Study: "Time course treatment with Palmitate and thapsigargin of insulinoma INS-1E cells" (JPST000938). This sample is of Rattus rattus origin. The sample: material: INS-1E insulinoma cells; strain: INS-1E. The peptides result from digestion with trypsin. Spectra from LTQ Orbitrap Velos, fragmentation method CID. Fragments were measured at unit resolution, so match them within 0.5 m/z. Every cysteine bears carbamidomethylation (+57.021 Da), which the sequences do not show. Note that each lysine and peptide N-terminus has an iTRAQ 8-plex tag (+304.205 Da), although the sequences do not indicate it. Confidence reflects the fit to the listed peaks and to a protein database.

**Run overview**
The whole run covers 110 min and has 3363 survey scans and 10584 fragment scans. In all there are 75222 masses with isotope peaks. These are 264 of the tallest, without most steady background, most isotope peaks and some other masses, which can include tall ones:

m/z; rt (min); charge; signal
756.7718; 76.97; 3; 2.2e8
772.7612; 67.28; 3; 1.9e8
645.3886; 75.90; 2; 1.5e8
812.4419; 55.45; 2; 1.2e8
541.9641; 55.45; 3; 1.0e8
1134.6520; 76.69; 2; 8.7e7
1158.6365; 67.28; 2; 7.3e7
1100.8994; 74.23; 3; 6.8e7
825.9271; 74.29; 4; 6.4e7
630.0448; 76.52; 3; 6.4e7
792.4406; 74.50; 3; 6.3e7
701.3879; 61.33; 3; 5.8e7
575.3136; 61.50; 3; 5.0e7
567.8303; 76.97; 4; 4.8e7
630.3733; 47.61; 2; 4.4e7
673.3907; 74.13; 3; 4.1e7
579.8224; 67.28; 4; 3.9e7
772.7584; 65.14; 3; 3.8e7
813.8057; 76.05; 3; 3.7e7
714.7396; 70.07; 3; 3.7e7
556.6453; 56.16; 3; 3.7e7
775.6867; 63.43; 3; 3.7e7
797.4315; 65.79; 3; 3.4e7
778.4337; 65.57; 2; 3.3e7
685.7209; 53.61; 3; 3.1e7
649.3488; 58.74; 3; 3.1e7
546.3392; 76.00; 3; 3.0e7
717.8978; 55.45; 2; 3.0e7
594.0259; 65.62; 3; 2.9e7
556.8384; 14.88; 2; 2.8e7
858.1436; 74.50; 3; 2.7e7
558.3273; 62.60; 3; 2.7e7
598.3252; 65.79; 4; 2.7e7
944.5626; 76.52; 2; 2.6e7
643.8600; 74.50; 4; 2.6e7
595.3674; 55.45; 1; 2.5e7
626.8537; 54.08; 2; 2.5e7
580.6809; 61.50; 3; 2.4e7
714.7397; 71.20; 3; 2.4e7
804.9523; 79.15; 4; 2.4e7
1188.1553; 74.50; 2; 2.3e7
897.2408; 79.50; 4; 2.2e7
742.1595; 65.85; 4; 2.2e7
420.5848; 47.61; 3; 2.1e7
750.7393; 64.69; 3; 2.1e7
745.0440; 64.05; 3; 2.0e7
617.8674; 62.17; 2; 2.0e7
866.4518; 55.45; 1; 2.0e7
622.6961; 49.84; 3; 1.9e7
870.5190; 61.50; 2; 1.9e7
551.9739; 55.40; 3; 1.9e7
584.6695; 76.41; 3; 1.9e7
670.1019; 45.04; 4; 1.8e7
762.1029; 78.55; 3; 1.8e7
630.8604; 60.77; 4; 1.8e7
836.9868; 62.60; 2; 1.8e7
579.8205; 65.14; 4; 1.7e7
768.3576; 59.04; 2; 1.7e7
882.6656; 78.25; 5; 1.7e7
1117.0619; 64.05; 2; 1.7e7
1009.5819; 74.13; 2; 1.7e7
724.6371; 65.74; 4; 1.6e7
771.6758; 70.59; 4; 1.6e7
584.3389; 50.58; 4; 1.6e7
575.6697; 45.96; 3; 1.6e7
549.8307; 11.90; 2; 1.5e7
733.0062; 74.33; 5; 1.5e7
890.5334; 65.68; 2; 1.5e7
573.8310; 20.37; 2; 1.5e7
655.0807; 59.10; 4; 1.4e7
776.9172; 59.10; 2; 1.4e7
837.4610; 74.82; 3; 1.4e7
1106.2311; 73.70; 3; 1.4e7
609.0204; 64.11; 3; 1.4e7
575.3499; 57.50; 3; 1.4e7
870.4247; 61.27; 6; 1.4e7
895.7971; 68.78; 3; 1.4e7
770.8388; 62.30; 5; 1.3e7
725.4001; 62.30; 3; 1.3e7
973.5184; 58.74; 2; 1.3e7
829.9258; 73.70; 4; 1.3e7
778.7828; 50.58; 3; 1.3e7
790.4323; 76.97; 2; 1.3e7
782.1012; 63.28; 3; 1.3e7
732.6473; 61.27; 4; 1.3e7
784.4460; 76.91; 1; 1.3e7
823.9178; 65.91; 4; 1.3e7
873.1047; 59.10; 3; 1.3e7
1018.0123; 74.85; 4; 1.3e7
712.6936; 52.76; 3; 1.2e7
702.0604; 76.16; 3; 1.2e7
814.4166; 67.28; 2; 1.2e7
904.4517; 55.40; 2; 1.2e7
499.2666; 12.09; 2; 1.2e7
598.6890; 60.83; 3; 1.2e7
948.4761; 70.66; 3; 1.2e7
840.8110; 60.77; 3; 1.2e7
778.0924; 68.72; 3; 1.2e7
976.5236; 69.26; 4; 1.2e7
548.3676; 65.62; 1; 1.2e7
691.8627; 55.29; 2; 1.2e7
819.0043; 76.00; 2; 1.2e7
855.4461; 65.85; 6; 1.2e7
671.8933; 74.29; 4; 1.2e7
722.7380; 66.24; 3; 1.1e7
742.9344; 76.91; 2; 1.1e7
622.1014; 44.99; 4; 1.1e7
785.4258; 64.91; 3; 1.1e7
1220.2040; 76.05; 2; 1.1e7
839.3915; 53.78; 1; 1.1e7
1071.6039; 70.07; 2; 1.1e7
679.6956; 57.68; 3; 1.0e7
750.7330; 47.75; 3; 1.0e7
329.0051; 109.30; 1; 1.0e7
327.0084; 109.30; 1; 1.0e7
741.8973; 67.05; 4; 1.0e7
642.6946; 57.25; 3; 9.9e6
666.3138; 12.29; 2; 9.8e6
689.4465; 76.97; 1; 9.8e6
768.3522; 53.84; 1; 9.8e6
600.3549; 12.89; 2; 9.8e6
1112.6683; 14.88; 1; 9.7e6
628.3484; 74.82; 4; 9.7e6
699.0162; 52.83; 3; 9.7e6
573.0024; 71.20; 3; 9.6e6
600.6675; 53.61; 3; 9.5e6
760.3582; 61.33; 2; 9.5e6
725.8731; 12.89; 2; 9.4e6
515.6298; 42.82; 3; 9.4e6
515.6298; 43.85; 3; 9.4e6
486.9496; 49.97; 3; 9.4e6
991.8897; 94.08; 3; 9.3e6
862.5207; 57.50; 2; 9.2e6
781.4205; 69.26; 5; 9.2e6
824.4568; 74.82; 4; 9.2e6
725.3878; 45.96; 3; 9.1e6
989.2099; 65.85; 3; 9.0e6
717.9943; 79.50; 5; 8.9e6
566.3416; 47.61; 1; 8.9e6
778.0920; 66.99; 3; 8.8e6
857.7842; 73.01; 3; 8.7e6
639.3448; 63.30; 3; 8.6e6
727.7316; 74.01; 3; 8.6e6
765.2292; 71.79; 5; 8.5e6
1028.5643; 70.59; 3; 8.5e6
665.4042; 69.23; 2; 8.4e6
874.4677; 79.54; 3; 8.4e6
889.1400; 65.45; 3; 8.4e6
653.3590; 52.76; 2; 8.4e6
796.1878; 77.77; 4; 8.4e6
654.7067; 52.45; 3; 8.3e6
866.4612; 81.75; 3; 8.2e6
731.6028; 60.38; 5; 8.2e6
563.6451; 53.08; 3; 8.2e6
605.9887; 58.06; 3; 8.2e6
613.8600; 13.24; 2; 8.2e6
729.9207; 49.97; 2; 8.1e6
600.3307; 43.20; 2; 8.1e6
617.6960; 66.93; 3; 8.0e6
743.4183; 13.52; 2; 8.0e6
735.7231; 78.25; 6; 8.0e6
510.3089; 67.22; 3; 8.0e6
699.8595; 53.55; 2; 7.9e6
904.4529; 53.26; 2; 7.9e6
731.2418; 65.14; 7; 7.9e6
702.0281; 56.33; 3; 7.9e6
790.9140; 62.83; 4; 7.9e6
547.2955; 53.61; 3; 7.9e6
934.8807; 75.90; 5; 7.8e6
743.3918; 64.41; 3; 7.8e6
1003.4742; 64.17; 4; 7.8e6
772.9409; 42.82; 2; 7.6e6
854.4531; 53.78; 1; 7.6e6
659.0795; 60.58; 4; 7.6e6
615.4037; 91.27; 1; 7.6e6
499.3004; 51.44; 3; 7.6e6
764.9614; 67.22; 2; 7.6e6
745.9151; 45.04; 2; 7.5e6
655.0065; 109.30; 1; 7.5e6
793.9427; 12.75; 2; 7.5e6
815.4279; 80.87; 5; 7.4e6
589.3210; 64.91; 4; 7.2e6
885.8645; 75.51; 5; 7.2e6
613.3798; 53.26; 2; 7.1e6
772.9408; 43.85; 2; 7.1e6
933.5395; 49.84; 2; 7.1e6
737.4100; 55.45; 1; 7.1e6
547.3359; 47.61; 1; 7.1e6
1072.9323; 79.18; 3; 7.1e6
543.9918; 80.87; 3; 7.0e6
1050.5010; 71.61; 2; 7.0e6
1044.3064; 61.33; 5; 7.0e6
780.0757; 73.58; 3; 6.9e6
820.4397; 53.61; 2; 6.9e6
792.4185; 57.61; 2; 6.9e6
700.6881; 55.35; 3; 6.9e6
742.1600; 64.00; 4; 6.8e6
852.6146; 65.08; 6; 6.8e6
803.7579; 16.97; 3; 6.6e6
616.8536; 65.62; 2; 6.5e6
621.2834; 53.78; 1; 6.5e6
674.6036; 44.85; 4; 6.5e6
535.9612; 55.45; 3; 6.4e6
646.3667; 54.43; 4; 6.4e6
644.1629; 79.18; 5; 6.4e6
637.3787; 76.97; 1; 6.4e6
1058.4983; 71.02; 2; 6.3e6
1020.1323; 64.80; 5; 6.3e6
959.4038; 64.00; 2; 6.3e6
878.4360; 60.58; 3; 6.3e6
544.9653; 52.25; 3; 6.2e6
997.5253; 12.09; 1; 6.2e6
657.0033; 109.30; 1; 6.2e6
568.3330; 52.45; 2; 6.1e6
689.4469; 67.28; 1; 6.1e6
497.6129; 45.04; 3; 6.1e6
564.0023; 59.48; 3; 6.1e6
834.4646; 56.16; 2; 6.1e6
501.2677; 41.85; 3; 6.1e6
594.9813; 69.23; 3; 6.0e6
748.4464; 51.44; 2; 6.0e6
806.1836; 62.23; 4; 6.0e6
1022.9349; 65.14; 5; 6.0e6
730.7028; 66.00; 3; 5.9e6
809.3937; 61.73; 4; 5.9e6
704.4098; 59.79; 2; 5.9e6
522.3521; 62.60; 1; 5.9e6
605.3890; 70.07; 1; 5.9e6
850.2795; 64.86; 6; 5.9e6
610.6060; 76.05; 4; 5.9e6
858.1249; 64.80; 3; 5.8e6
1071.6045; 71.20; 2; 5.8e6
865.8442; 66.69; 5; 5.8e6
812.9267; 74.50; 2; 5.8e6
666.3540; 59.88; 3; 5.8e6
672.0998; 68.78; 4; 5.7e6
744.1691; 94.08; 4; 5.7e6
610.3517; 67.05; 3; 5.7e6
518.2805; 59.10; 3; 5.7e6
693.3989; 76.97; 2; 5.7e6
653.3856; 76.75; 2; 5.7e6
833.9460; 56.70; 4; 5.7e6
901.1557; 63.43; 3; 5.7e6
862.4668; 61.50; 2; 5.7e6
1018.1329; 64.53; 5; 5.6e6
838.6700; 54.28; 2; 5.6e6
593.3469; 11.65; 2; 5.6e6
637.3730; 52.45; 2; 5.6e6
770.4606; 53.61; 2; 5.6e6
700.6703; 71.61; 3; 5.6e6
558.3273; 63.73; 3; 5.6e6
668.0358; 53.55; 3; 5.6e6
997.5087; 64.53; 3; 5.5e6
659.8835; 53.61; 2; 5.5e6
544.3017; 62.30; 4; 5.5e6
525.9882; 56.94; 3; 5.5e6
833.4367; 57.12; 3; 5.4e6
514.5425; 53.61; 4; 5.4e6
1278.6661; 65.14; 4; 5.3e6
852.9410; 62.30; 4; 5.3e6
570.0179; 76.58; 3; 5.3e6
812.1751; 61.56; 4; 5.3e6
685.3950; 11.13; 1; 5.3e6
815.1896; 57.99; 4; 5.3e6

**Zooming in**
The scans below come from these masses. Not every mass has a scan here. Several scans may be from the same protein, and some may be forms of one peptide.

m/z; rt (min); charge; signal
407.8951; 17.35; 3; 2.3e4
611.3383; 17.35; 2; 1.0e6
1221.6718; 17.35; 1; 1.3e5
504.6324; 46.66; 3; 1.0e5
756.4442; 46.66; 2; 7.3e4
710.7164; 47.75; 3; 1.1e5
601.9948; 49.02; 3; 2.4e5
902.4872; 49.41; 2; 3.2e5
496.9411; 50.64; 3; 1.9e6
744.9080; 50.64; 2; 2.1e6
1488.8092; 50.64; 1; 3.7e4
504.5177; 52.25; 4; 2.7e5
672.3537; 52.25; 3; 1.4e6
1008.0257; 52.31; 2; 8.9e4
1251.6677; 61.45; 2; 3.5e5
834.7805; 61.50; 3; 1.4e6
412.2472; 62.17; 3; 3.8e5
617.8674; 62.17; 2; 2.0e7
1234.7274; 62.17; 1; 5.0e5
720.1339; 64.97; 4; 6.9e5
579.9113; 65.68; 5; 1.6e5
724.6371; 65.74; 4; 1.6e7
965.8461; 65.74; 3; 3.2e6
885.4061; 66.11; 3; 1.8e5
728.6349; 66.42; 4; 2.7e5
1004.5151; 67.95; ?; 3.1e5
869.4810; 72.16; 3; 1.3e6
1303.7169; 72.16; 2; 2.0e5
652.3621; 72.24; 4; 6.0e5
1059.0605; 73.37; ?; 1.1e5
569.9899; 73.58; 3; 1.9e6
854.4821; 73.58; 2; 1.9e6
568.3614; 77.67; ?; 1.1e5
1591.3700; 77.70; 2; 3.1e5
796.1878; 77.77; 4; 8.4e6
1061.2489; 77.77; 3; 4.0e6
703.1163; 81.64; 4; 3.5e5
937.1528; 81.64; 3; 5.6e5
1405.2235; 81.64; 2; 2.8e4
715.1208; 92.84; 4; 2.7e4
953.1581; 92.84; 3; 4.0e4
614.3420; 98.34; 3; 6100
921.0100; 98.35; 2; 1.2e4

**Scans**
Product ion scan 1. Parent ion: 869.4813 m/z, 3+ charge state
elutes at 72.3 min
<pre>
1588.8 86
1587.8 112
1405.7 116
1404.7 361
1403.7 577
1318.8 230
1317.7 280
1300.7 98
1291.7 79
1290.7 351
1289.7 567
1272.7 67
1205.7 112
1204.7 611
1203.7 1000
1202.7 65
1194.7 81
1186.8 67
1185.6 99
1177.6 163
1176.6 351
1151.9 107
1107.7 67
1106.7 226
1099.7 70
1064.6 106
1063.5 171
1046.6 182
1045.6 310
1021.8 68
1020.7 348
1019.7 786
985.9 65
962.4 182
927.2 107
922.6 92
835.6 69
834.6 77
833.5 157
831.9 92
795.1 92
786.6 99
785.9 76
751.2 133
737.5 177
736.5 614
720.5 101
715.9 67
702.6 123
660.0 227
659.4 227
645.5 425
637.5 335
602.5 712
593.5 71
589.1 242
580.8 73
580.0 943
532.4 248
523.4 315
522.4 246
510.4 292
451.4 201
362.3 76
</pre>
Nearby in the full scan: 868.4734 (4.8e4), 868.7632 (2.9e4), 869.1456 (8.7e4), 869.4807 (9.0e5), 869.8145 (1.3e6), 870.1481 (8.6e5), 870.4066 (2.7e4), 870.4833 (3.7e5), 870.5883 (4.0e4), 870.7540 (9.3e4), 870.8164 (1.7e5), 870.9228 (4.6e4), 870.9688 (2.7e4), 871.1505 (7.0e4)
Sequence: GPCTLETLINPSPSVVDAK, probability 0.99
Ion assignments:
362.3  b1
451.4  y1
510.4  y7²⁺
522.4  y2
532.4  b7²⁺
589.1  b8²⁺
593.5  y9-H2O²⁺
602.5  y9²⁺
637.5  y3
645.5  b9²⁺
659.4  y10²⁺
702.6  b10²⁺
715.9  y11²⁺
720.5  b4
736.5  y4
737.5  y4 isotope
751.2  b11²⁺
833.5  b5
834.6  b5 isotope
922.6  y6
927.2  b15-H2O²⁺
962.4  b6
1019.7  y7
1020.7  y7 isotope
1045.6  b7-H2O
1046.6  b7-H2O isotope
1063.5  b7
1064.6  b7 isotope
1106.7  y8
1107.7  y8 isotope
1176.6  b8
1177.6  b8 isotope
1203.7  y9
1204.7  y9 isotope
1289.7  b9
1290.7  b9 isotope
1317.7  y10
1318.8  y10 isotope
1403.7  b10
1404.7  b10 isotope
1587.8  b12
1588.8  b12 isotope

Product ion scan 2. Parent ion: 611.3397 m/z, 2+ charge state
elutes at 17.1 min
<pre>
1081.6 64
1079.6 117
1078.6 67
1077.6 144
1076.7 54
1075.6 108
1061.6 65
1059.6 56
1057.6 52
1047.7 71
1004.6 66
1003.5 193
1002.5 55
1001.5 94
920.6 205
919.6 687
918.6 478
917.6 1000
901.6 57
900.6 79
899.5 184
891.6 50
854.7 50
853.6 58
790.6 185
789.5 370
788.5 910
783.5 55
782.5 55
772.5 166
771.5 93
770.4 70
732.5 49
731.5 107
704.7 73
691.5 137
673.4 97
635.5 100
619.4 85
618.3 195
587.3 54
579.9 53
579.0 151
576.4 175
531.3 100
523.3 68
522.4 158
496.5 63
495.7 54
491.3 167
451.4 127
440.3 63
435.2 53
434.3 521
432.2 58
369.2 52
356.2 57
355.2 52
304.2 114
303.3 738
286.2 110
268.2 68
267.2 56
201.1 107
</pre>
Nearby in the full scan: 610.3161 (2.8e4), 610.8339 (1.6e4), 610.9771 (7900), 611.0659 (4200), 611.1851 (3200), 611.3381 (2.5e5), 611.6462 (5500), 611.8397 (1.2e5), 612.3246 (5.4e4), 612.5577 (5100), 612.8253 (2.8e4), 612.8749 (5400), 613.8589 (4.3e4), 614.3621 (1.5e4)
Sequence: EGLSVEQR, probability 0.99
Ion assignments:
286.2  y2-NH3
303.3  y2
432.2  y3
434.3  b1
435.2  b1 isotope
491.3  b2
531.3  y4
576.4  a3
618.3  y5
619.4  y5 isotope
673.4  b4-H2O
691.5  b4
731.5  y6
732.5  y6 isotope
770.4  y7-H2O
771.5  y7-NH3
772.5  b5-H2O
788.5  y7
789.5  y7 isotope
790.6  b5
891.6  a6
919.6  b6
920.6  b6 isotope
1047.7  b7

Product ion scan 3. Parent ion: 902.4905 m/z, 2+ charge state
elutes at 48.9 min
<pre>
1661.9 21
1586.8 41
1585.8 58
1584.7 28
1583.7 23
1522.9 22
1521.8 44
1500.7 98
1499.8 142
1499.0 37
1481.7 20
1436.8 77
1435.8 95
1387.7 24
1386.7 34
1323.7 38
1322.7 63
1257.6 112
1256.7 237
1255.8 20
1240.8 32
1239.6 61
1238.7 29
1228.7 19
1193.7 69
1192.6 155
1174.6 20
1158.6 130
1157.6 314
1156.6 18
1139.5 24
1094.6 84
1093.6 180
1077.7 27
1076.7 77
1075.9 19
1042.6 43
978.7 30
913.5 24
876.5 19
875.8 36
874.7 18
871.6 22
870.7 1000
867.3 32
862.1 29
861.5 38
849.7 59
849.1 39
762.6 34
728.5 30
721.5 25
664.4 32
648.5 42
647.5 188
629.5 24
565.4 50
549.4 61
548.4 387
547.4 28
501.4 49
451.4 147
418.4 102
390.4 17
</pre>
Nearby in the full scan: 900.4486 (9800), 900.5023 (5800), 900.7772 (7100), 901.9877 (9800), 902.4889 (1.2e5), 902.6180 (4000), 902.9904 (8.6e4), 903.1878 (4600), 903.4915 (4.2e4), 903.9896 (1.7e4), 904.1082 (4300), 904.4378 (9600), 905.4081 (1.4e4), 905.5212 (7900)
Sequence: LM(+15.99)YGQEDVPK, probability 0.99
Ion assignments:
390.4  a1
418.4  b1
451.4  y1
547.4  b2-H2O
548.4  y2
549.4  y2 isotope
565.4  b2
629.5  y3-H2O
647.5  y3
648.5  y3 isotope
728.5  b3
762.6  y4
913.5  b5
1042.6  b6
1076.7  y7
1077.7  y7 isotope
1139.5  b7-H2O
1157.6  b7
1158.6  b7 isotope
1228.7  a8
1238.7  b8-H2O
1256.7  b8
1257.6  b8 isotope
1386.7  y9
1387.7  y9 isotope

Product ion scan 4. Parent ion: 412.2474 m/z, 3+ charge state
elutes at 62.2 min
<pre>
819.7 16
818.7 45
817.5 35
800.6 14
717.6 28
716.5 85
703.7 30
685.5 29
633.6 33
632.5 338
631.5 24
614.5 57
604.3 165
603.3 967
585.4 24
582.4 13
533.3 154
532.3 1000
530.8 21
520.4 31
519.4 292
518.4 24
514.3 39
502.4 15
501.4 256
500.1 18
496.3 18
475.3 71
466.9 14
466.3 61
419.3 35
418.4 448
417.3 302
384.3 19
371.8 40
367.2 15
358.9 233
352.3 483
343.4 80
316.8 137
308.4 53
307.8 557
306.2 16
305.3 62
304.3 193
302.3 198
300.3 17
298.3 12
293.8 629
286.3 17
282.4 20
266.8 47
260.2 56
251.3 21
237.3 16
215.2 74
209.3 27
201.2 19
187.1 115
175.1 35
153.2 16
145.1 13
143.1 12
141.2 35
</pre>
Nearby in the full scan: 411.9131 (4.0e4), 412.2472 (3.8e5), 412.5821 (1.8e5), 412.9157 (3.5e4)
Sequence: LTLADIER, probability 0.99
Ion assignments:
175.1  y1
209.3  y3²⁺
266.8  y4²⁺
302.3  y5²⁺
304.3  y2
316.8  b3²⁺
343.4  b4-H2O²⁺
352.3  b4²⁺
358.9  y6²⁺
417.3  y3
418.4  b1
419.3  b1 isotope
466.3  b6²⁺
501.4  b2-H2O
502.4  b2-H2O isotope
514.3  y4-H2O
519.4  b2
520.4  b2 isotope
530.8  b7²⁺
532.3  y4
533.3  y4 isotope
603.3  y5
604.3  y5 isotope
614.5  b3-H2O
632.5  b3
633.6  b3 isotope
685.5  b4-H2O
716.5  y6
717.6  y6 isotope
817.5  y7
818.7  b5
819.7  b5 isotope

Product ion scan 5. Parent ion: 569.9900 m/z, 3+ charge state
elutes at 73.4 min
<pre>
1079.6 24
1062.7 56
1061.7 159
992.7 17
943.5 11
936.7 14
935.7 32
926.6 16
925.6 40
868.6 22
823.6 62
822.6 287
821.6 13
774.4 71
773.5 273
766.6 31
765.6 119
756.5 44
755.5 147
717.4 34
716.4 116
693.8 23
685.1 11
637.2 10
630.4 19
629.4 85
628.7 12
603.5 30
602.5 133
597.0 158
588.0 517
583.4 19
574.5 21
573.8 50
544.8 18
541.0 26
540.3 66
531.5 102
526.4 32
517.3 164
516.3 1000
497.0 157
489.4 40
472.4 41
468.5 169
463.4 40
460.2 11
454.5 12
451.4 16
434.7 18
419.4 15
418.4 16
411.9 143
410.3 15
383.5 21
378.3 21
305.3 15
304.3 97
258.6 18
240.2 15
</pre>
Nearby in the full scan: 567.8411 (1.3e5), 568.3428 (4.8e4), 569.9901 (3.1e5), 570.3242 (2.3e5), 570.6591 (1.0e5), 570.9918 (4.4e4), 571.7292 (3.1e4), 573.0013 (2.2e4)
Sequence: LALYGLGSIPDER, probability 0.99
Ion assignments:
304.3  y2
378.3  y7-H2O²⁺
411.9  b5²⁺
463.4  y9-H2O²⁺
468.5  b6²⁺
472.4  y9²⁺
489.4  b2
497.0  b7²⁺
516.3  y4
517.3  y4 isotope
531.5  b8-H2O²⁺
540.3  b8²⁺
574.5  a3
588.0  b9-H2O²⁺
597.0  b9²⁺
602.5  b3
603.5  b3 isotope
629.4  y5
630.4  y5 isotope
716.4  y6
717.4  y6 isotope
755.5  y7-H2O
765.6  b4
766.6  b4 isotope
773.5  y7
774.4  y7 isotope
822.6  b5
823.6  b5 isotope
868.6  y8-H2O
925.6  y9-H2O
926.6  y9-H2O isotope
935.7  b6
936.7  b6 isotope
943.5  y9
992.7  b7
1061.7  b8-H2O
1062.7  b8-H2O isotope
1079.6  b8

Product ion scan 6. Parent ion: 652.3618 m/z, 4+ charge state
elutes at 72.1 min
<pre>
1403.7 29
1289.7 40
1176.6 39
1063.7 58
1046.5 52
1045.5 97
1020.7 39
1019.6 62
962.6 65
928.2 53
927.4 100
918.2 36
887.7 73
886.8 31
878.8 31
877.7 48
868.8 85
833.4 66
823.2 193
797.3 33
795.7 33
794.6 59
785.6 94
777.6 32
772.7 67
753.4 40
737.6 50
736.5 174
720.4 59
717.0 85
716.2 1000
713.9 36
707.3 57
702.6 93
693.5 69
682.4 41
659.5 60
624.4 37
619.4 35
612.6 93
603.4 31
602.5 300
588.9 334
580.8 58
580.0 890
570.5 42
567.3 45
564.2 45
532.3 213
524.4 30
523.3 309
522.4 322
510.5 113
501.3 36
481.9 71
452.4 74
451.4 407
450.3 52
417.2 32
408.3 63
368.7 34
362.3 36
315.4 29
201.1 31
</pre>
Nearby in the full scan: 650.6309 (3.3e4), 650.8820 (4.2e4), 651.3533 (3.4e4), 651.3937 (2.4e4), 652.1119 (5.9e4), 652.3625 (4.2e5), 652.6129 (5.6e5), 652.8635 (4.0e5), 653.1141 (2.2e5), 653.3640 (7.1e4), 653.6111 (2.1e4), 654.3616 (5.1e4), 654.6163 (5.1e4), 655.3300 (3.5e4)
The same neutral mass as scan 1, at another charge and at about the same time. Shared peaks include scan 1's y1, y2, y4, y7, y7²⁺, y9²⁺, y10²⁺ and y11²⁺.
Sequence: GPCTLETLINPSPSVVDAK, probability 0.99
Ion assignments:
362.3  b1
368.7  y4²⁺
451.4  y1
452.4  y1 isotope
510.5  y7²⁺
522.4  y2
532.3  b7²⁺
588.9  b8²⁺
602.5  y9²⁺
659.5  y10²⁺
693.5  b10-H2O²⁺
702.6  b10²⁺
716.2  y11²⁺
720.4  b4
736.5  y4
737.6  y4 isotope
772.7  y12²⁺
785.6  b12-H2O²⁺
794.6  b12²⁺
823.2  y13²⁺
833.4  b5
887.7  y14²⁺
927.4  b15-H2O²⁺
962.6  b6
1019.6  y7
1020.7  y7 isotope
1045.5  b7-H2O
1046.5  b7-H2O isotope
1063.7  b7
1176.6  b8
1289.7  b9
1403.7  b10

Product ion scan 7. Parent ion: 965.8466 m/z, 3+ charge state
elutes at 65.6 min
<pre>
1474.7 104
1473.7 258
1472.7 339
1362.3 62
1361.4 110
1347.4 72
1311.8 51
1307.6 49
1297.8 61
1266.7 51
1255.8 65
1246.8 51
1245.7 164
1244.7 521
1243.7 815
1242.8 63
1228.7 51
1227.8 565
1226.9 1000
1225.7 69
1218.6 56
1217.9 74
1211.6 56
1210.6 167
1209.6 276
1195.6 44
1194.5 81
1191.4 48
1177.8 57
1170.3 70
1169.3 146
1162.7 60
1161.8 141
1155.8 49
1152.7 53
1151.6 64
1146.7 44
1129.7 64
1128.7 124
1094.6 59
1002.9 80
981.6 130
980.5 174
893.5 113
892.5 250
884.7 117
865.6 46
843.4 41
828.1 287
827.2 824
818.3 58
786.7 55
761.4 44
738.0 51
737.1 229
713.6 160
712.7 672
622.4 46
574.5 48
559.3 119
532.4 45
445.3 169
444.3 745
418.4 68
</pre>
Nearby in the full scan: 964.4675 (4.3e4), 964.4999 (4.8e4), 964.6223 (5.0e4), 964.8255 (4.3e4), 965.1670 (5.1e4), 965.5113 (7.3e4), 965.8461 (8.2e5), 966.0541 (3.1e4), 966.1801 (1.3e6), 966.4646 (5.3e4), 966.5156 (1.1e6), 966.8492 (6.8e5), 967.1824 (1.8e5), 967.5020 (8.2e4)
Sequence: IRPTVQEDGGDVIYRGFEDGIVR, probability 0.99
Ion assignments:
444.3  y4
445.3  y4 isotope
559.3  y5
574.5  b2
622.4  b8²⁺
712.7  y12²⁺
786.7  b12²⁺
827.2  y15²⁺
884.7  y16²⁺
892.5  y8
893.5  y8 isotope
1128.7  b7
1129.7  b7 isotope
1161.8  y21²⁺
1169.3  b18²⁺
1194.5  y10-NH3
1195.6  y10-NH3 isotope
1225.7  b8-H2O
1226.9  b19²⁺
1243.7  b8
1244.7  b8 isotope
1307.6  y11-NH3
1311.8  b21²⁺
1361.4  b22²⁺
1472.7  b11
1473.7  b11 isotope

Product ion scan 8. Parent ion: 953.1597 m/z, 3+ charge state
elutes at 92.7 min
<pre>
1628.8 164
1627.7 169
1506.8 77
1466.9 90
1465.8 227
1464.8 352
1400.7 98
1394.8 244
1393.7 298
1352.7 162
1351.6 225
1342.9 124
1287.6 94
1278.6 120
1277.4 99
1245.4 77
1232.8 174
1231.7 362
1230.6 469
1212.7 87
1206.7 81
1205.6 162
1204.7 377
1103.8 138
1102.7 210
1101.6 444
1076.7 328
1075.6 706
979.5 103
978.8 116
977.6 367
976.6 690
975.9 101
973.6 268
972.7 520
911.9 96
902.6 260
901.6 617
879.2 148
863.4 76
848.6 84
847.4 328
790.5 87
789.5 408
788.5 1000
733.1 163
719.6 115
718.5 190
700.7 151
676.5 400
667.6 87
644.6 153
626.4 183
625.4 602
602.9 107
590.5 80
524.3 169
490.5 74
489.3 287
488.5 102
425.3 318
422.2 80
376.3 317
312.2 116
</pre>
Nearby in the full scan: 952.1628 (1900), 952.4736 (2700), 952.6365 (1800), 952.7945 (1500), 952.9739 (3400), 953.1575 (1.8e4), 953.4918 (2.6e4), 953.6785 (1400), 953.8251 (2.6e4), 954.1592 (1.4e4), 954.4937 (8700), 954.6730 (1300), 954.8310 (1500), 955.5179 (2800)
Sequence: ALTQEEVEM(+15.99)LYEEALYTVLHR, probability 0.99
Ion assignments:
312.2  y2
376.3  b1
425.3  y3
489.3  b2
490.5  b2 isotope
524.3  y4
590.5  b3
602.9  b8²⁺
625.4  y5
626.4  y5 isotope
676.5  b9²⁺
718.5  b4
719.6  b4 isotope
733.1  b10²⁺
788.5  y6
789.5  y6 isotope
847.4  b5
848.6  b5 isotope
879.2  b12²⁺
901.6  y7
902.6  y7 isotope
972.7  y8
973.6  y8 isotope
976.6  b6
977.6  b6 isotope
1075.6  b7
1076.7  b7 isotope
1101.6  y9
1102.7  y9 isotope
1204.7  b8
1205.6  b8 isotope
1212.7  y10-H2O
1230.6  y10
1231.7  y10 isotope
1351.6  b9
1352.7  b9 isotope
1393.7  y11
1394.8  y11 isotope
1464.8  b10
1465.8  b10 isotope
1506.8  y12
1627.7  b11
1628.8  b11 isotope

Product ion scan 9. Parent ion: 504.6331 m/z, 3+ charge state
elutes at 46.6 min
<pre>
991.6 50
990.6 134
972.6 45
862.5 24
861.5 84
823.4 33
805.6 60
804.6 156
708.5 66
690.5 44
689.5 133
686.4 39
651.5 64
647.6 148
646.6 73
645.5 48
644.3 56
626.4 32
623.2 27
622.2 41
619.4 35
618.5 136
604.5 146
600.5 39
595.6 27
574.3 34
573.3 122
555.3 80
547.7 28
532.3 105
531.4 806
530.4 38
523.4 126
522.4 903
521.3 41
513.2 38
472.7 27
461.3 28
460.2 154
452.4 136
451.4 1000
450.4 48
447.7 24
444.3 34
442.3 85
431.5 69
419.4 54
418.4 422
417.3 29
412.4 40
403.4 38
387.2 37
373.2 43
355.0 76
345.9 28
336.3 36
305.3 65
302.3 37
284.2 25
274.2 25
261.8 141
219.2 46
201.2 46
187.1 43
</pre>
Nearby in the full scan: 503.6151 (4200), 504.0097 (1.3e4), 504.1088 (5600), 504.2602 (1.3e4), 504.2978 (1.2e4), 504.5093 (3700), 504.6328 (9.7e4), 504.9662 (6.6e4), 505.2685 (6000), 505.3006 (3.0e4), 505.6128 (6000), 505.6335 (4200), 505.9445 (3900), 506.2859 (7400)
Sequence: ILSAN(+0.98)GEAK, probability 0.99
Ion assignments:
261.8  y2²⁺
412.4  y5²⁺
418.4  b1
419.4  b1 isotope
451.4  y1
452.4  y1 isotope
522.4  y2
523.4  y2 isotope
531.4  b2 or b8²⁺
618.5  b3
619.4  b3 isotope
651.5  y3
689.5  b4
690.5  b4 isotope
708.5  y4
804.6  b5
805.6  b5 isotope
823.4  y5
861.5  b6
862.5  b6 isotope
972.6  b7-H2O
990.6  b7
991.6  b7 isotope

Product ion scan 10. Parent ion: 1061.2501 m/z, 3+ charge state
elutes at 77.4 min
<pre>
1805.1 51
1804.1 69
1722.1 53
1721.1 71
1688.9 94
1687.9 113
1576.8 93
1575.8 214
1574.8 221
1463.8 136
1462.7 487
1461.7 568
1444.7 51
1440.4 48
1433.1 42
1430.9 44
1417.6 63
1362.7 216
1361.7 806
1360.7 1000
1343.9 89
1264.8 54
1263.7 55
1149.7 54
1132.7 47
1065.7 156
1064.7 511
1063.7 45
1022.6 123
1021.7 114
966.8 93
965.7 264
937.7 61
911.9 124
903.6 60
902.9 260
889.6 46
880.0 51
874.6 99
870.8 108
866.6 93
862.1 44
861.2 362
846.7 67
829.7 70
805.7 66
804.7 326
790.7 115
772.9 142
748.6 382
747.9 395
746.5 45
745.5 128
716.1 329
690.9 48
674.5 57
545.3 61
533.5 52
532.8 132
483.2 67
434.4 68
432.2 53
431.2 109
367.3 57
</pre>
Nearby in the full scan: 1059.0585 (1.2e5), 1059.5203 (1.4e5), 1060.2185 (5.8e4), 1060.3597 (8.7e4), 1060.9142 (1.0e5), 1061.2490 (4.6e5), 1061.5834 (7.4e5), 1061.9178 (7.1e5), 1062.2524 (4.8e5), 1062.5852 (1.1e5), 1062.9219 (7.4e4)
Sequence: EKVVPM(+15.99)ADIITPNQFEAELLSGR, probability 0.99
Ion assignments:
532.8  b4²⁺
545.3  y5
674.5  y6
745.5  y7
746.5  y7 isotope
747.9  b8²⁺
804.7  b9²⁺
861.2  b10²⁺
866.6  b2
874.6  y8
902.9  b11-H2O²⁺ or b11-NH3²⁺
911.9  b11²⁺
965.7  b3
966.8  b3 isotope
1021.7  y9
1064.7  b4
1065.7  b4 isotope
1132.7  y10-NH3
1149.7  y10
1263.7  y11
1264.8  y11 isotope
1360.7  y12
1361.7  y12 isotope
1444.7  y13-NH3
1461.7  y13
1462.7  y13 isotope
1574.8  y14
1575.8  y14 isotope
1687.9  y15
1688.9  y15 isotope
1721.1  b10
1722.1  b10 isotope
1804.1  b11-H2O

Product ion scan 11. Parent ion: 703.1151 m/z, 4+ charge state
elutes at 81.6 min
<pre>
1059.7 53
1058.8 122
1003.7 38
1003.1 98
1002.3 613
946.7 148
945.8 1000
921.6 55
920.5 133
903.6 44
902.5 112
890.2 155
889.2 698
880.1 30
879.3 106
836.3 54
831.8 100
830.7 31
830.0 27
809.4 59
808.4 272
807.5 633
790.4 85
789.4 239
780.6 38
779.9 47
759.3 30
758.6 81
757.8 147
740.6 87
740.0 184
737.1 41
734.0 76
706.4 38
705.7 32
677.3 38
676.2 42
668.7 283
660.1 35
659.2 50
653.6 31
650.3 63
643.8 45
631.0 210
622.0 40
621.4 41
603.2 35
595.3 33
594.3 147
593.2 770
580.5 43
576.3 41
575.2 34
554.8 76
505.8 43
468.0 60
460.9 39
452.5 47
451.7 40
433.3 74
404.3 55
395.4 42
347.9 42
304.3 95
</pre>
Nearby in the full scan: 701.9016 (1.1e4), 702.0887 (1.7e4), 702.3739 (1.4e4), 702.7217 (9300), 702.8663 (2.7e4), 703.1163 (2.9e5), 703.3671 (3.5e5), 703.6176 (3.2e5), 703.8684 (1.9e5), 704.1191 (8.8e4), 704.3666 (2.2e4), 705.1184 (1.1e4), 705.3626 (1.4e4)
Sequence: FQNCKDLFDLILTCEER, probability 0.99
Ion assignments:
304.3  y2
433.3  y3
576.3  y4-NH3
580.5  b2
593.2  y4
594.3  y4 isotope
757.8  b7²⁺
789.4  y6-H2O
790.4  y6-H2O isotope
807.5  y6
808.4  y6 isotope
831.8  b8²⁺
889.2  b9²⁺
902.5  y7-H2O
920.5  y7
921.6  y7 isotope
945.8  b10²⁺
1002.3  b11²⁺
1058.8  y14²⁺ or b12²⁺

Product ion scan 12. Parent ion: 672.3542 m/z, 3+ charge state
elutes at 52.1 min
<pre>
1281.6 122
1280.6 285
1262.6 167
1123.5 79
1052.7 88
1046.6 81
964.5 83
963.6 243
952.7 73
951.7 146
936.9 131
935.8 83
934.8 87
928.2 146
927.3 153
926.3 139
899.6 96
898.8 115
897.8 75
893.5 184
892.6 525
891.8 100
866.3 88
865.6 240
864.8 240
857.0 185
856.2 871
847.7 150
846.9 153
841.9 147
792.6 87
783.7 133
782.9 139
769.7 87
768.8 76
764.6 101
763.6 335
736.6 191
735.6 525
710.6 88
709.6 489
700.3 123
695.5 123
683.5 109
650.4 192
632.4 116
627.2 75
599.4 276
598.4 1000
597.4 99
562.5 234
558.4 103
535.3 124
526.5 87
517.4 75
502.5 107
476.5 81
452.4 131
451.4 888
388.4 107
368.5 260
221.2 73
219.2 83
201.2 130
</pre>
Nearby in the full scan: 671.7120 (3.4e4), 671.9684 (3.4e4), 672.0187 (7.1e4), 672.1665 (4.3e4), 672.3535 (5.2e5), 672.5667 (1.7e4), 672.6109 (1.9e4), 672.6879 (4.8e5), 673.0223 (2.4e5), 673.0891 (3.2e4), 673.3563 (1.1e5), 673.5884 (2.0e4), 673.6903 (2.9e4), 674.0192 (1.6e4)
Sequence: TEDLEATSEHFK, probability 0.99
Ion assignments:
368.5  y3²⁺
451.4  y1
452.4  y1 isotope
476.5  y5²⁺
517.4  b2-H2O
535.3  b2
562.5  y7²⁺
598.4  y2
599.4  y2 isotope
627.2  y8²⁺
650.4  b3
683.5  y9²⁺
709.6  b10²⁺
735.6  y3
736.6  y3 isotope
763.6  b4
764.6  b4 isotope
782.9  b11²⁺
892.6  b5
893.5  b5 isotope
951.7  y5
952.7  y5 isotope
963.6  b6
964.5  b6 isotope
1046.6  b7-H2O
1052.7  y6
1123.5  y7
1280.6  b9
1281.6  b9 isotope

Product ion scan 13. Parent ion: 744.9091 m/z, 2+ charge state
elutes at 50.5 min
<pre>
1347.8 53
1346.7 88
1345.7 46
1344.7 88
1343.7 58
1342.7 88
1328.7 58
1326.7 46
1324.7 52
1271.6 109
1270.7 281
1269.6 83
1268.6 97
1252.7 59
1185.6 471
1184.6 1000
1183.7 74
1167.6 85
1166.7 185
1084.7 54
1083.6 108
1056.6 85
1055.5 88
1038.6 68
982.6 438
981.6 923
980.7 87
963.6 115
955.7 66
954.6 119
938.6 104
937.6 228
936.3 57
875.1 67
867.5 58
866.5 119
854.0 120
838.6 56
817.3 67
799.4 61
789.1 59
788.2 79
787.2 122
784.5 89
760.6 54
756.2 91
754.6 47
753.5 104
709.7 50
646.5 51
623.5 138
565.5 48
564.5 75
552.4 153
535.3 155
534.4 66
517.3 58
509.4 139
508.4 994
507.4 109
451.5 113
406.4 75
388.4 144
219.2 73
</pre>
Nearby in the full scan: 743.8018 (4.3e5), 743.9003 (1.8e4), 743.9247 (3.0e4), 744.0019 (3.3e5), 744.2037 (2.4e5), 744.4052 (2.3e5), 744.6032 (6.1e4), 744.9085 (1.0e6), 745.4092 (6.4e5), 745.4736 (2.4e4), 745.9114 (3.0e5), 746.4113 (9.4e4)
Sequence: TEW(+31.99)LDGK, probability 0.90
Ion assignments:
406.4  b1
451.5  y1
507.4  a2
508.4  y2
509.4  y2 isotope
517.3  b2-H2O
535.3  b2
623.5  y3
753.5  b3
754.6  b3 isotope
838.6  a4
866.5  b4
867.5  b4 isotope
937.6  y5-NH3
938.6  y5-NH3 isotope
954.6  y5
955.7  y5 isotope
963.6  b5-H2O
981.6  b5
982.6  b5 isotope
1038.6  b6
1083.6  y6
1084.7  y6 isotope

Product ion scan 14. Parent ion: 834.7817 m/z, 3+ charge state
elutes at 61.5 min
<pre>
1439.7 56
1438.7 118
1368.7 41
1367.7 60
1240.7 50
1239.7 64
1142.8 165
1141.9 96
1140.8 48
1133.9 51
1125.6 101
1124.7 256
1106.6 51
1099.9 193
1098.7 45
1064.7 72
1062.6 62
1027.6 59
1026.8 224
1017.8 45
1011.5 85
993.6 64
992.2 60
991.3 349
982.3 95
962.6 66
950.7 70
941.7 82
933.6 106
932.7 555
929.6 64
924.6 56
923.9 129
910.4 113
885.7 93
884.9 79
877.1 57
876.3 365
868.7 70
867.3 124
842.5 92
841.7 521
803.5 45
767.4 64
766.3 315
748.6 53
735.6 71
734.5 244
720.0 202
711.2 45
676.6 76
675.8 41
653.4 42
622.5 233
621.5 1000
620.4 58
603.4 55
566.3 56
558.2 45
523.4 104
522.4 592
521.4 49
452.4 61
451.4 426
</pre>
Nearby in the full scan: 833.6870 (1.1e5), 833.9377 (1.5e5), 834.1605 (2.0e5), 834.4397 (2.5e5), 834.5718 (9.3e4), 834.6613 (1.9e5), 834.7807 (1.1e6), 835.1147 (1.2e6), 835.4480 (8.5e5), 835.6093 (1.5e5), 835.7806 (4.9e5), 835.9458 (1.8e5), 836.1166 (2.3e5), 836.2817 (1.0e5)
Sequence: TCSIGSTIDQANESIVAK, probability 0.99
Ion assignments:
451.4  y1
452.4  y1 isotope
522.4  y2
523.4  y2 isotope
566.3  b2
603.4  y3-H2O
620.4  b9²⁺
621.5  y3
622.5  y3 isotope
653.4  b3
720.0  b11²⁺
734.5  y4
735.6  y4 isotope
766.3  b4
767.4  b4 isotope
803.5  y5-H2O
841.7  b13²⁺
884.9  b14²⁺
910.4  b6
932.7  b15-H2O²⁺
941.7  b15²⁺
950.7  y6
991.3  b16²⁺
993.6  b7-H2O
1011.5  b7
1026.8  b17²⁺
1064.7  y7
1106.6  b8-H2O
1124.7  b8
1125.6  b8 isotope
1239.7  b9
1240.7  b9 isotope
1367.7  b10
1368.7  b10 isotope
1438.7  b11
1439.7  b11 isotope

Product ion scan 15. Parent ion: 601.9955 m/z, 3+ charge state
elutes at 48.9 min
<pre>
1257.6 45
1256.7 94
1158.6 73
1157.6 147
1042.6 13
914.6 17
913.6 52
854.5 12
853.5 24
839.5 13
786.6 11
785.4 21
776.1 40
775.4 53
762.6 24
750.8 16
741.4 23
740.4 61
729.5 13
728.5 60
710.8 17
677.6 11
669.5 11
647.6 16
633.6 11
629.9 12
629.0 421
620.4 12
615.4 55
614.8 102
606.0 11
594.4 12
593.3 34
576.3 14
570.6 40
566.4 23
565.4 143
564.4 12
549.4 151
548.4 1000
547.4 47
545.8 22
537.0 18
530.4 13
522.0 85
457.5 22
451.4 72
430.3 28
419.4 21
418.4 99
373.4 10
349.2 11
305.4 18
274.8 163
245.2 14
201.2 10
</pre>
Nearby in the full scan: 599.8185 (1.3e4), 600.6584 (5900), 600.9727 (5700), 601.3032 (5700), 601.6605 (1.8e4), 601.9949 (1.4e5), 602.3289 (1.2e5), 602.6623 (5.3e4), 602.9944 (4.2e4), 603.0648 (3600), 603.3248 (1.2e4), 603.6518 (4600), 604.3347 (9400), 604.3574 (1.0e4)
The same neutral mass as scan 3, at another charge and at about the same time. The peaks in common include scan 3's b3, b5, b6, b7, b8, y1, y2 and y4.
Sequence: LM(+15.99)YGQEDVPK, probability 0.99
Ion assignments:
274.8  y2²⁺
418.4  b1
419.4  b1 isotope
451.4  y1
457.5  b5²⁺
522.0  b6²⁺
547.4  b2-H2O
548.4  y2
549.4  y2 isotope
565.4  b2
566.4  b2 isotope
629.0  b8²⁺
728.5  b3
729.5  b3 isotope
762.6  y4
785.4  b4
786.6  b4 isotope
913.6  b5
914.6  b5 isotope
1042.6  b6
1157.6  b7
1158.6  b7 isotope
1256.7  b8
1257.6  b8 isotope

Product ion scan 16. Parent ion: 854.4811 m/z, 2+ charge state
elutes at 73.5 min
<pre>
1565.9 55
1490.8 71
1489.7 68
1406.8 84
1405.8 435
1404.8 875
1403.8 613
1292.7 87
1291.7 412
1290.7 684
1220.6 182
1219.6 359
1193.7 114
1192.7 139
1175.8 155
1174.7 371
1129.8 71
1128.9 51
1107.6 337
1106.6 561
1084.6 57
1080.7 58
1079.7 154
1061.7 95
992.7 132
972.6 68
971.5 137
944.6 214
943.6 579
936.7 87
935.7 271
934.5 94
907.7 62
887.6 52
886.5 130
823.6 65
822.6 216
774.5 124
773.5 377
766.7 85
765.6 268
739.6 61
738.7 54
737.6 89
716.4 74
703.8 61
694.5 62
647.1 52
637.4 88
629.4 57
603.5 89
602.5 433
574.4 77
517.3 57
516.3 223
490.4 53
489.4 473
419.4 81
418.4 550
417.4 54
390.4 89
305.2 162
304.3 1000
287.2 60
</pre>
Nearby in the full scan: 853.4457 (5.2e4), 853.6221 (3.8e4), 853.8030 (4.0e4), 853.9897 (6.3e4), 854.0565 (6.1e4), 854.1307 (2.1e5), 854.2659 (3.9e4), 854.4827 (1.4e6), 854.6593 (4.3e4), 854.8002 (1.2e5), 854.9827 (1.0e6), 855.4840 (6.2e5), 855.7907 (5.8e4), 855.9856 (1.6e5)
The same neutral mass as scan 5, at another charge and at about the same time. The peaks in common include that scan's b7, b8, y2, y4, y5, y6, y7 and y9.
Sequence: LALYGLGSIPDER, probability 0.99
Ion assignments:
287.2  y2-NH3
304.3  y2
390.4  a1
418.4  b1
489.4  b2
490.4  b2 isotope
516.3  y4
517.3  y4 isotope
574.4  a3
602.5  b3
603.5  b3 isotope
629.4  y5
716.4  y6
737.6  a4
765.6  b4
766.7  b4 isotope
773.5  y7
774.5  y7 isotope
822.6  b5
823.6  b5 isotope
886.5  y8
887.6  y8 isotope
907.7  a6
935.7  b6
936.7  b6 isotope
943.6  y9
944.6  y9 isotope
992.7  b7
1061.7  b8-H2O
1079.7  b8
1080.7  b8 isotope
1106.6  y10
1107.6  y10 isotope
1174.7  b9-H2O
1175.8  b9-H2O isotope
1192.7  b9
1193.7  b9 isotope
1219.6  y11
1220.6  y11 isotope
1290.7  y12
1291.7  y12 isotope
1404.8  b11
1405.8  b11 isotope

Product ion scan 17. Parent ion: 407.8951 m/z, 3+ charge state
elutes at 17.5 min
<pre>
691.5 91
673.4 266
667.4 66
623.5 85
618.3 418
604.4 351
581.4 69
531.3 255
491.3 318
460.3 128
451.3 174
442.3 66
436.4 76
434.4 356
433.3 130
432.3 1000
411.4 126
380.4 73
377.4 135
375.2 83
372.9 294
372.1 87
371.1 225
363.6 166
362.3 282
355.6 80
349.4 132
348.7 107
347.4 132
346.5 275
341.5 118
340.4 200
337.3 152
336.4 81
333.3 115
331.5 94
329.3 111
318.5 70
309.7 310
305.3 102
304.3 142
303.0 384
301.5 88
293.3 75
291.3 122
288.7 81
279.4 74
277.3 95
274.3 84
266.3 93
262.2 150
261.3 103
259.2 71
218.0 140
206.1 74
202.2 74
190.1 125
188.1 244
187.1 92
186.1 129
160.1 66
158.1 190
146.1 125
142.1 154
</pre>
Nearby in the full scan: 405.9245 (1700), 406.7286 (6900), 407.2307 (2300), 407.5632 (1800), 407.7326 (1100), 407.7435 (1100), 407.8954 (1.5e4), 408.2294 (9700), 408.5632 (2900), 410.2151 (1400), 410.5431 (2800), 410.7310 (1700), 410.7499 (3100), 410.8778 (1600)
The same neutral mass as scan 2, in a different charge state and at about the same time. Shared peaks include scan 2's b1, b2, b4, y3, y4 and y5.
Sequence: EGLSVEQR, probability 0.99
Ion assignments:
158.1  y1-NH3
266.3  y4²⁺
309.7  y5²⁺
346.5  b4²⁺
432.3  y3
433.3  y3 isotope
434.4  b1
460.3  b6²⁺
491.3  b2
531.3  y4
604.4  b3
618.3  y5
673.4  b4-H2O
691.5  b4

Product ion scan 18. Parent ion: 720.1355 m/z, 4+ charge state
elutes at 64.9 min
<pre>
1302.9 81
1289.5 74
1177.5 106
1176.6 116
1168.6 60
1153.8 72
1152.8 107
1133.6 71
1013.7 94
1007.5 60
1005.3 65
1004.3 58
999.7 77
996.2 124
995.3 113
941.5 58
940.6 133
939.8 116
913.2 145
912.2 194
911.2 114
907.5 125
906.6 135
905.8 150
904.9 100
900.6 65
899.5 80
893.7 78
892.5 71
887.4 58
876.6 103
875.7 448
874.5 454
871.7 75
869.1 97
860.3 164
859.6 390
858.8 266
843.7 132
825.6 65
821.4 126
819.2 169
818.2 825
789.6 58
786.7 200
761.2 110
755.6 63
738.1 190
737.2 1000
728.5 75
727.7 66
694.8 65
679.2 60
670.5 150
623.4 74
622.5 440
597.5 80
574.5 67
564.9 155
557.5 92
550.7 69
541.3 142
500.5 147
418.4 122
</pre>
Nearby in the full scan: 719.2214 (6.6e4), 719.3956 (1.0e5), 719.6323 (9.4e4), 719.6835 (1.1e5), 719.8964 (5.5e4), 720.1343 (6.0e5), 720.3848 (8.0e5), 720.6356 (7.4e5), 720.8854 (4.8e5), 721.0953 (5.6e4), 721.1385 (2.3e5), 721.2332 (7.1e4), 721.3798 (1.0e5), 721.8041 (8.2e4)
Relative to scan 7, the neutral mass is about 18.01 Da lighter. Shared peaks include that scan's b2, b8²⁺ and b12²⁺. Shifted by that mass, divided by the ion's charge: scan 7's b21²⁺ to 1302.9, y5 to 541.3, y8 to 874.5, y15²⁺ to 818.2, y21²⁺ to 1152.8.
Sequence: IRPTVQEDGGDVIYRGFED(-18.01)GIVR, probability 0.75 or IRPTVQEDGGDVIYRGFE(-18.01)DGIVR, probability 0.05
Ion assignments (top candidate):
418.4  b1
500.5  b6²⁺
541.3  y5
557.5  b2-NH3
564.9  b7²⁺
574.5  b2
597.5  y10²⁺
622.5  b8²⁺
670.5  y6
737.2  b11²⁺
755.6  b4-NH3
761.2  y13²⁺
786.7  b12²⁺
789.6  y14²⁺
818.2  y15²⁺
869.1  b21³⁺
871.7  b5
874.5  y8
999.7  b6
1004.3  y18²⁺
1152.8  y21²⁺
1176.6  y10-NH3
1177.5  y10-NH3 isotope
1302.9  b21²⁺

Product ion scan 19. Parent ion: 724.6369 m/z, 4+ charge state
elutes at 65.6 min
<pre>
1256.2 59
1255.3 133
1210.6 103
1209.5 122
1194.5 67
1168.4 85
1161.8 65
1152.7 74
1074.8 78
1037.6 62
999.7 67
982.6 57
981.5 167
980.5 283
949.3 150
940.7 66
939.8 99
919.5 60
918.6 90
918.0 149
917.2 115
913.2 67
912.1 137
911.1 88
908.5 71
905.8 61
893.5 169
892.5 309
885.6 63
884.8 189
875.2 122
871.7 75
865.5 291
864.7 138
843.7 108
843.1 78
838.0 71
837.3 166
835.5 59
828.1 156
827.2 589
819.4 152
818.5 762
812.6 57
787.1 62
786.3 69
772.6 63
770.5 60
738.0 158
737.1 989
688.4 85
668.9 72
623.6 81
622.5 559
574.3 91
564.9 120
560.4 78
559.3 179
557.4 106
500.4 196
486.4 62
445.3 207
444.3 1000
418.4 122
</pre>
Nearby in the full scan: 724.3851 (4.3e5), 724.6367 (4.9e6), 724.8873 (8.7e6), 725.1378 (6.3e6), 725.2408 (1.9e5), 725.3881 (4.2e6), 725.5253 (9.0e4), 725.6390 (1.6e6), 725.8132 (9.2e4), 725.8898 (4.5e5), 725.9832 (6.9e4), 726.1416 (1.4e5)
Same neutral mass as scan 7, in a different charge state and at about the same time. Recurring here: that scan's b2, b8²⁺, y4, y5, y8, y15²⁺, y16²⁺ and y21²⁺.
Sequence: IRPTVQEDGGDVIYRGFEDGIVR, probability 0.99
Ion assignments:
418.4  b1
444.3  y4
445.3  y4 isotope
500.4  b6²⁺
557.4  b2-NH3
559.3  y5
560.4  y5 isotope
564.9  b7²⁺
574.3  b2
622.5  b8²⁺
688.4  y6
737.1  b11²⁺
772.6  b4
827.2  y15²⁺
835.5  y7
837.3  b20³⁺
843.1  b13²⁺
871.7  b5
884.8  y16²⁺
892.5  y8
893.5  y8 isotope
949.3  y17²⁺
999.7  b6
1152.7  y21-H2O²⁺
1161.8  y21²⁺
1255.3  b20²⁺

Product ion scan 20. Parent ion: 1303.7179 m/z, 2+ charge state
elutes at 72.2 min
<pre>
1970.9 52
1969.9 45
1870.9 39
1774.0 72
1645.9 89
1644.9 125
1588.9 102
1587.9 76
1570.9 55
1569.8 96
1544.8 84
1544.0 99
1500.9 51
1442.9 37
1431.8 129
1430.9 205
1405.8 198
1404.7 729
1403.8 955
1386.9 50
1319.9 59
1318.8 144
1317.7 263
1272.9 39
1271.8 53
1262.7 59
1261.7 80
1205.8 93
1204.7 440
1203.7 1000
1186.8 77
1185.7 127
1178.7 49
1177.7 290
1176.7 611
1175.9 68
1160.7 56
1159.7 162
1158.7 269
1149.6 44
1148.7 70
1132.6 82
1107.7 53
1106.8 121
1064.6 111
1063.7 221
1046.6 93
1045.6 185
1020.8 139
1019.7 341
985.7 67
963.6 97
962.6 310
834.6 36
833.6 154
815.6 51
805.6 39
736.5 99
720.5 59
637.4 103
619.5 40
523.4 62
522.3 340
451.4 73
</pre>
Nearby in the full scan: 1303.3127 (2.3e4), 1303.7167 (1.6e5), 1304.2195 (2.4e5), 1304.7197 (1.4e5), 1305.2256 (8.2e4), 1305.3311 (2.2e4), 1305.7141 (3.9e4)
Same neutral mass as scan 1, in a different charge state and at about the same time. The peaks in common include that scan's y1, y2, y3, y4, y7, y8, y9 and y10.
Sequence: GPCTLETLINPSPSVVDAK, probability 0.99
Ion assignments:
451.4  y1
522.3  y2
523.4  y2 isotope
637.4  y3
720.5  b4
736.5  y4
805.6  a5
815.6  b5-H2O
833.6  b5
834.6  b5 isotope
962.6  b6
963.6  b6 isotope
1019.7  y7
1020.8  y7 isotope
1045.6  b7-H2O
1046.6  b7-H2O isotope
1063.7  b7
1064.6  b7 isotope
1106.8  y8
1107.7  y8 isotope
1148.7  a8
1158.7  b8-H2O
1159.7  b8-H2O isotope
1176.7  b8
1177.7  b8 isotope
1185.7  y9-H2O
1203.7  y9
1204.7  y9 isotope
1261.7  a9
1271.8  b9-H2O
1272.9  b9-H2O isotope
1317.7  y10
1318.8  y10 isotope
1386.9  b10-NH3
1403.8  b10
1404.7  b10 isotope
1430.9  y11
1431.8  y11 isotope
1500.9  b11
1544.0  y12
1544.8  y12 isotope
1569.8  b12-H2O
1587.9  b12
1644.9  y13
1645.9  y13 isotope
1774.0  y14
1870.9  b15

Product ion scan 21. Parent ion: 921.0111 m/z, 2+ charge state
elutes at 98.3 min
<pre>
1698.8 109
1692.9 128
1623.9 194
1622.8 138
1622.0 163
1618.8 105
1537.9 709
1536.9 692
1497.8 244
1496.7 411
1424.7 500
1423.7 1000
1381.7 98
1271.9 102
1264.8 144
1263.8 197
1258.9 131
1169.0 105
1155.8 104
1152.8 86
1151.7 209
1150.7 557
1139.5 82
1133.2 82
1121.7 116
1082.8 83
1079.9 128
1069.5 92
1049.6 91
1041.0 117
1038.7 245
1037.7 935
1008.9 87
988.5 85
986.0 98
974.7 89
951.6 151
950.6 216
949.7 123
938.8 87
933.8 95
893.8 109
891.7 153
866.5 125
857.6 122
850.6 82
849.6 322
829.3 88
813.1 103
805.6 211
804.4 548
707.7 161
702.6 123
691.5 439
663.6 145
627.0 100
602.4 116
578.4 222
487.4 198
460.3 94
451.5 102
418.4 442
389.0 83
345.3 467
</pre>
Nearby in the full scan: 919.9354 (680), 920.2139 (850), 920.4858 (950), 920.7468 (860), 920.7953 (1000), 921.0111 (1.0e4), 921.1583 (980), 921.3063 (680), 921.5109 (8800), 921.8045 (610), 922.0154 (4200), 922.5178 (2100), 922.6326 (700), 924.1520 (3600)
Sequence: LCLISTFLEDGIR, probability 0.99
Ion assignments:
345.3  y3
418.4  b1
460.3  y4
578.4  b2
663.6  a3
691.5  b3
702.6  y6
804.4  b4
805.6  b4 isotope
849.6  y7
850.6  y7 isotope
891.7  b5
950.6  y8
951.6  y8 isotope
974.7  b6-H2O
1037.7  y9
1038.7  y9 isotope
1121.7  b7-H2O
1150.7  y10
1151.7  y10 isotope
1263.8  y11
1264.8  y11 isotope
1423.7  y12
1424.7  y12 isotope

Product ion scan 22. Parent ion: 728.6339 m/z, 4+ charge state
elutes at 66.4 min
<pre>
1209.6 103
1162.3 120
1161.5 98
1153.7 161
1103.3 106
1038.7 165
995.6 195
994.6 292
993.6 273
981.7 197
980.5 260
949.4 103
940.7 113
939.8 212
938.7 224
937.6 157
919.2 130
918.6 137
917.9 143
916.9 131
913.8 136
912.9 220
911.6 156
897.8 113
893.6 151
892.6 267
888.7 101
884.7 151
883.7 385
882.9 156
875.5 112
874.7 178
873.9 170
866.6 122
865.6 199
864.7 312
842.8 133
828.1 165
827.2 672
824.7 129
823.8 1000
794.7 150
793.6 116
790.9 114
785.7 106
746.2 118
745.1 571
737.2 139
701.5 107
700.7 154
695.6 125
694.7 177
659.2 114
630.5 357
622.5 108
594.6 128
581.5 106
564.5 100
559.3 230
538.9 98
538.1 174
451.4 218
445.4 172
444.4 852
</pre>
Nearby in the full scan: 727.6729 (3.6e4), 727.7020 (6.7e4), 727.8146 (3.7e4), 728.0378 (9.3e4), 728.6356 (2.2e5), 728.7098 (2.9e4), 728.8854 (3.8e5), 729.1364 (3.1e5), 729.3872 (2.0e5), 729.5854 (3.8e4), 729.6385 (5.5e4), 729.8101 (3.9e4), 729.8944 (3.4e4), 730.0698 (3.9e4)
Compared with scan 19, this peptide measures about 15.99 Da heavier. The peaks in common include that scan's y4, y5, y8 and y15²⁺. Moved by the same mass, divided by the ion's charge: that scan's b8²⁺ to 630.5, b11²⁺ to 745.1.
Sequence: IRP(+15.99)TVQEDGGDVIYRGFEDGIVR, probability 0.65
Ion assignments:
444.4  y4
445.4  y4 isotope
559.3  y5
630.5  b8²⁺
745.1  b11²⁺
794.7  b12²⁺
823.8  b19³⁺
827.2  y15²⁺
892.6  y8
893.6  y8 isotope

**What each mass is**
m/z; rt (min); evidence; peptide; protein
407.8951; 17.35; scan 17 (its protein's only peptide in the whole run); EGLSVEQR; Fto (rests on one peptide)
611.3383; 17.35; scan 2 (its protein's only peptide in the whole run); EGLSVEQR; Fto (rests on one peptide)
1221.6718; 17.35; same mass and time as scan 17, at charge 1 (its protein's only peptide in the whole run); EGLSVEQR; Fto (rests on one peptide)
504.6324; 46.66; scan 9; ILSAN(+0.98)GEAK; Atp2b1
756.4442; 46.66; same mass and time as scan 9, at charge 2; ILSAN(+0.98)GEAK; Atp2b1
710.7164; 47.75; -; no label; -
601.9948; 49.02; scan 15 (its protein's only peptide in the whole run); LM(+15.99)YGQEDVPK; Mrpl45 (rests on one peptide)
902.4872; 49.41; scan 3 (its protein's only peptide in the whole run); LM(+15.99)YGQEDVPK; Mrpl45 (rests on one peptide)
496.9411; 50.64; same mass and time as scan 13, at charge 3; TEW(+31.99)LDGK; Ppia
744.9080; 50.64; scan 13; TEW(+31.99)LDGK; Ppia
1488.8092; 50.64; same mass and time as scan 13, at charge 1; TEW(+31.99)LDGK; Ppia
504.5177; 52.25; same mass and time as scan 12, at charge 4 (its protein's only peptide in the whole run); TEDLEATSEHFK; Vamp8 (rests on one peptide)
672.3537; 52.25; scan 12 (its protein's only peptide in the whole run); TEDLEATSEHFK; Vamp8 (rests on one peptide)
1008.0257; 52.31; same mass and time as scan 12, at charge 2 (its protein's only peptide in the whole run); TEDLEATSEHFK; Vamp8 (rests on one peptide)
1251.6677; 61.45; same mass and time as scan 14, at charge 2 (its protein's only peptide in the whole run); TCSIGSTIDQANESIVAK; Racgap1 (rests on one peptide)
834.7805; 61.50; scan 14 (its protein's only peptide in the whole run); TCSIGSTIDQANESIVAK; Racgap1 (rests on one peptide)
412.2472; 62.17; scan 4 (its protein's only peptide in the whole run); LTLADIER; Slc25a12 (rests on one peptide)
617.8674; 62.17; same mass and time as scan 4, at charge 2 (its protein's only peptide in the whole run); LTLADIER; Slc25a12 (rests on one peptide)
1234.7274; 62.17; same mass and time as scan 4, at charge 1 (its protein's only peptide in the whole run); LTLADIER; Slc25a12 (rests on one peptide)
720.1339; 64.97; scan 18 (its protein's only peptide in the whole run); IRPTVQEDGGDVIYRGFED(-18.01)GIVR (site uncertain); Nfu1 (rests on one peptide)
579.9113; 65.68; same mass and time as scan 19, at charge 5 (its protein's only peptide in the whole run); IRPTVQEDGGDVIYRGFEDGIVR; Nfu1 (rests on one peptide)
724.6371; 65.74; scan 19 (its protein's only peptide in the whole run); IRPTVQEDGGDVIYRGFEDGIVR; Nfu1 (rests on one peptide)
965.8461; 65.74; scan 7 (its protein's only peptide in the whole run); IRPTVQEDGGDVIYRGFEDGIVR; Nfu1 (rests on one peptide)
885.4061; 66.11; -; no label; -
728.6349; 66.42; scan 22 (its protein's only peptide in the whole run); IRP(+15.99)TVQEDGGDVIYRGFEDGIVR (uncertain); Nfu1, if the peptide is right (rests on one peptide)
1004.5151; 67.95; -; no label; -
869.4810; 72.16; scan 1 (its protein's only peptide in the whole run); GPCTLETLINPSPSVVDAK; Ralgapa2 (rests on one peptide)
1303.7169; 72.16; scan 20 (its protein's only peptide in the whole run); GPCTLETLINPSPSVVDAK; Ralgapa2 (rests on one peptide)
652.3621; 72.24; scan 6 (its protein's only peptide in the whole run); GPCTLETLINPSPSVVDAK; Ralgapa2 (rests on one peptide)
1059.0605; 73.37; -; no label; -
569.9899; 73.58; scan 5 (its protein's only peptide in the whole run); LALYGLGSIPDER; Mre11 (rests on one peptide)
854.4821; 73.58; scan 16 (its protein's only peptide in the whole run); LALYGLGSIPDER; Mre11 (rests on one peptide)
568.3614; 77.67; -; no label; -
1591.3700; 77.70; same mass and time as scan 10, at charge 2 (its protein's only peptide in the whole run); EKVVPM(+15.99)ADIITPNQFEAELLSGR; Pdxk (rests on one peptide)
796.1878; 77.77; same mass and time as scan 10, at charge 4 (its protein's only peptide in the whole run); EKVVPM(+15.99)ADIITPNQFEAELLSGR; Pdxk (rests on one peptide)
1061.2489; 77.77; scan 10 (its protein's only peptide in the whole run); EKVVPM(+15.99)ADIITPNQFEAELLSGR; Pdxk (rests on one peptide)
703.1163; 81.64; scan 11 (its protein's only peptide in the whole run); FQNCKDLFDLILTCEER; Ssu72 (rests on one peptide)
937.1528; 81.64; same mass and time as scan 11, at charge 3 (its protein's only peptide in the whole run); FQNCKDLFDLILTCEER; Ssu72 (rests on one peptide)
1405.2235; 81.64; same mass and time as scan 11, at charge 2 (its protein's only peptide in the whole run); FQNCKDLFDLILTCEER; Ssu72 (rests on one peptide)
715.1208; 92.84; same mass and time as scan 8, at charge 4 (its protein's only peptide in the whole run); ALTQEEVEM(+15.99)LYEEALYTVLHR; Baiap3 (rests on one peptide)
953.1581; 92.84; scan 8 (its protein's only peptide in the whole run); ALTQEEVEM(+15.99)LYEEALYTVLHR; Baiap3 (rests on one peptide)
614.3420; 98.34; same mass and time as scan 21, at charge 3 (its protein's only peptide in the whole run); LCLISTFLEDGIR; Surf4 (rests on one peptide)
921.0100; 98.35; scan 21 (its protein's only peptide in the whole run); LCLISTFLEDGIR; Surf4 (rests on one peptide)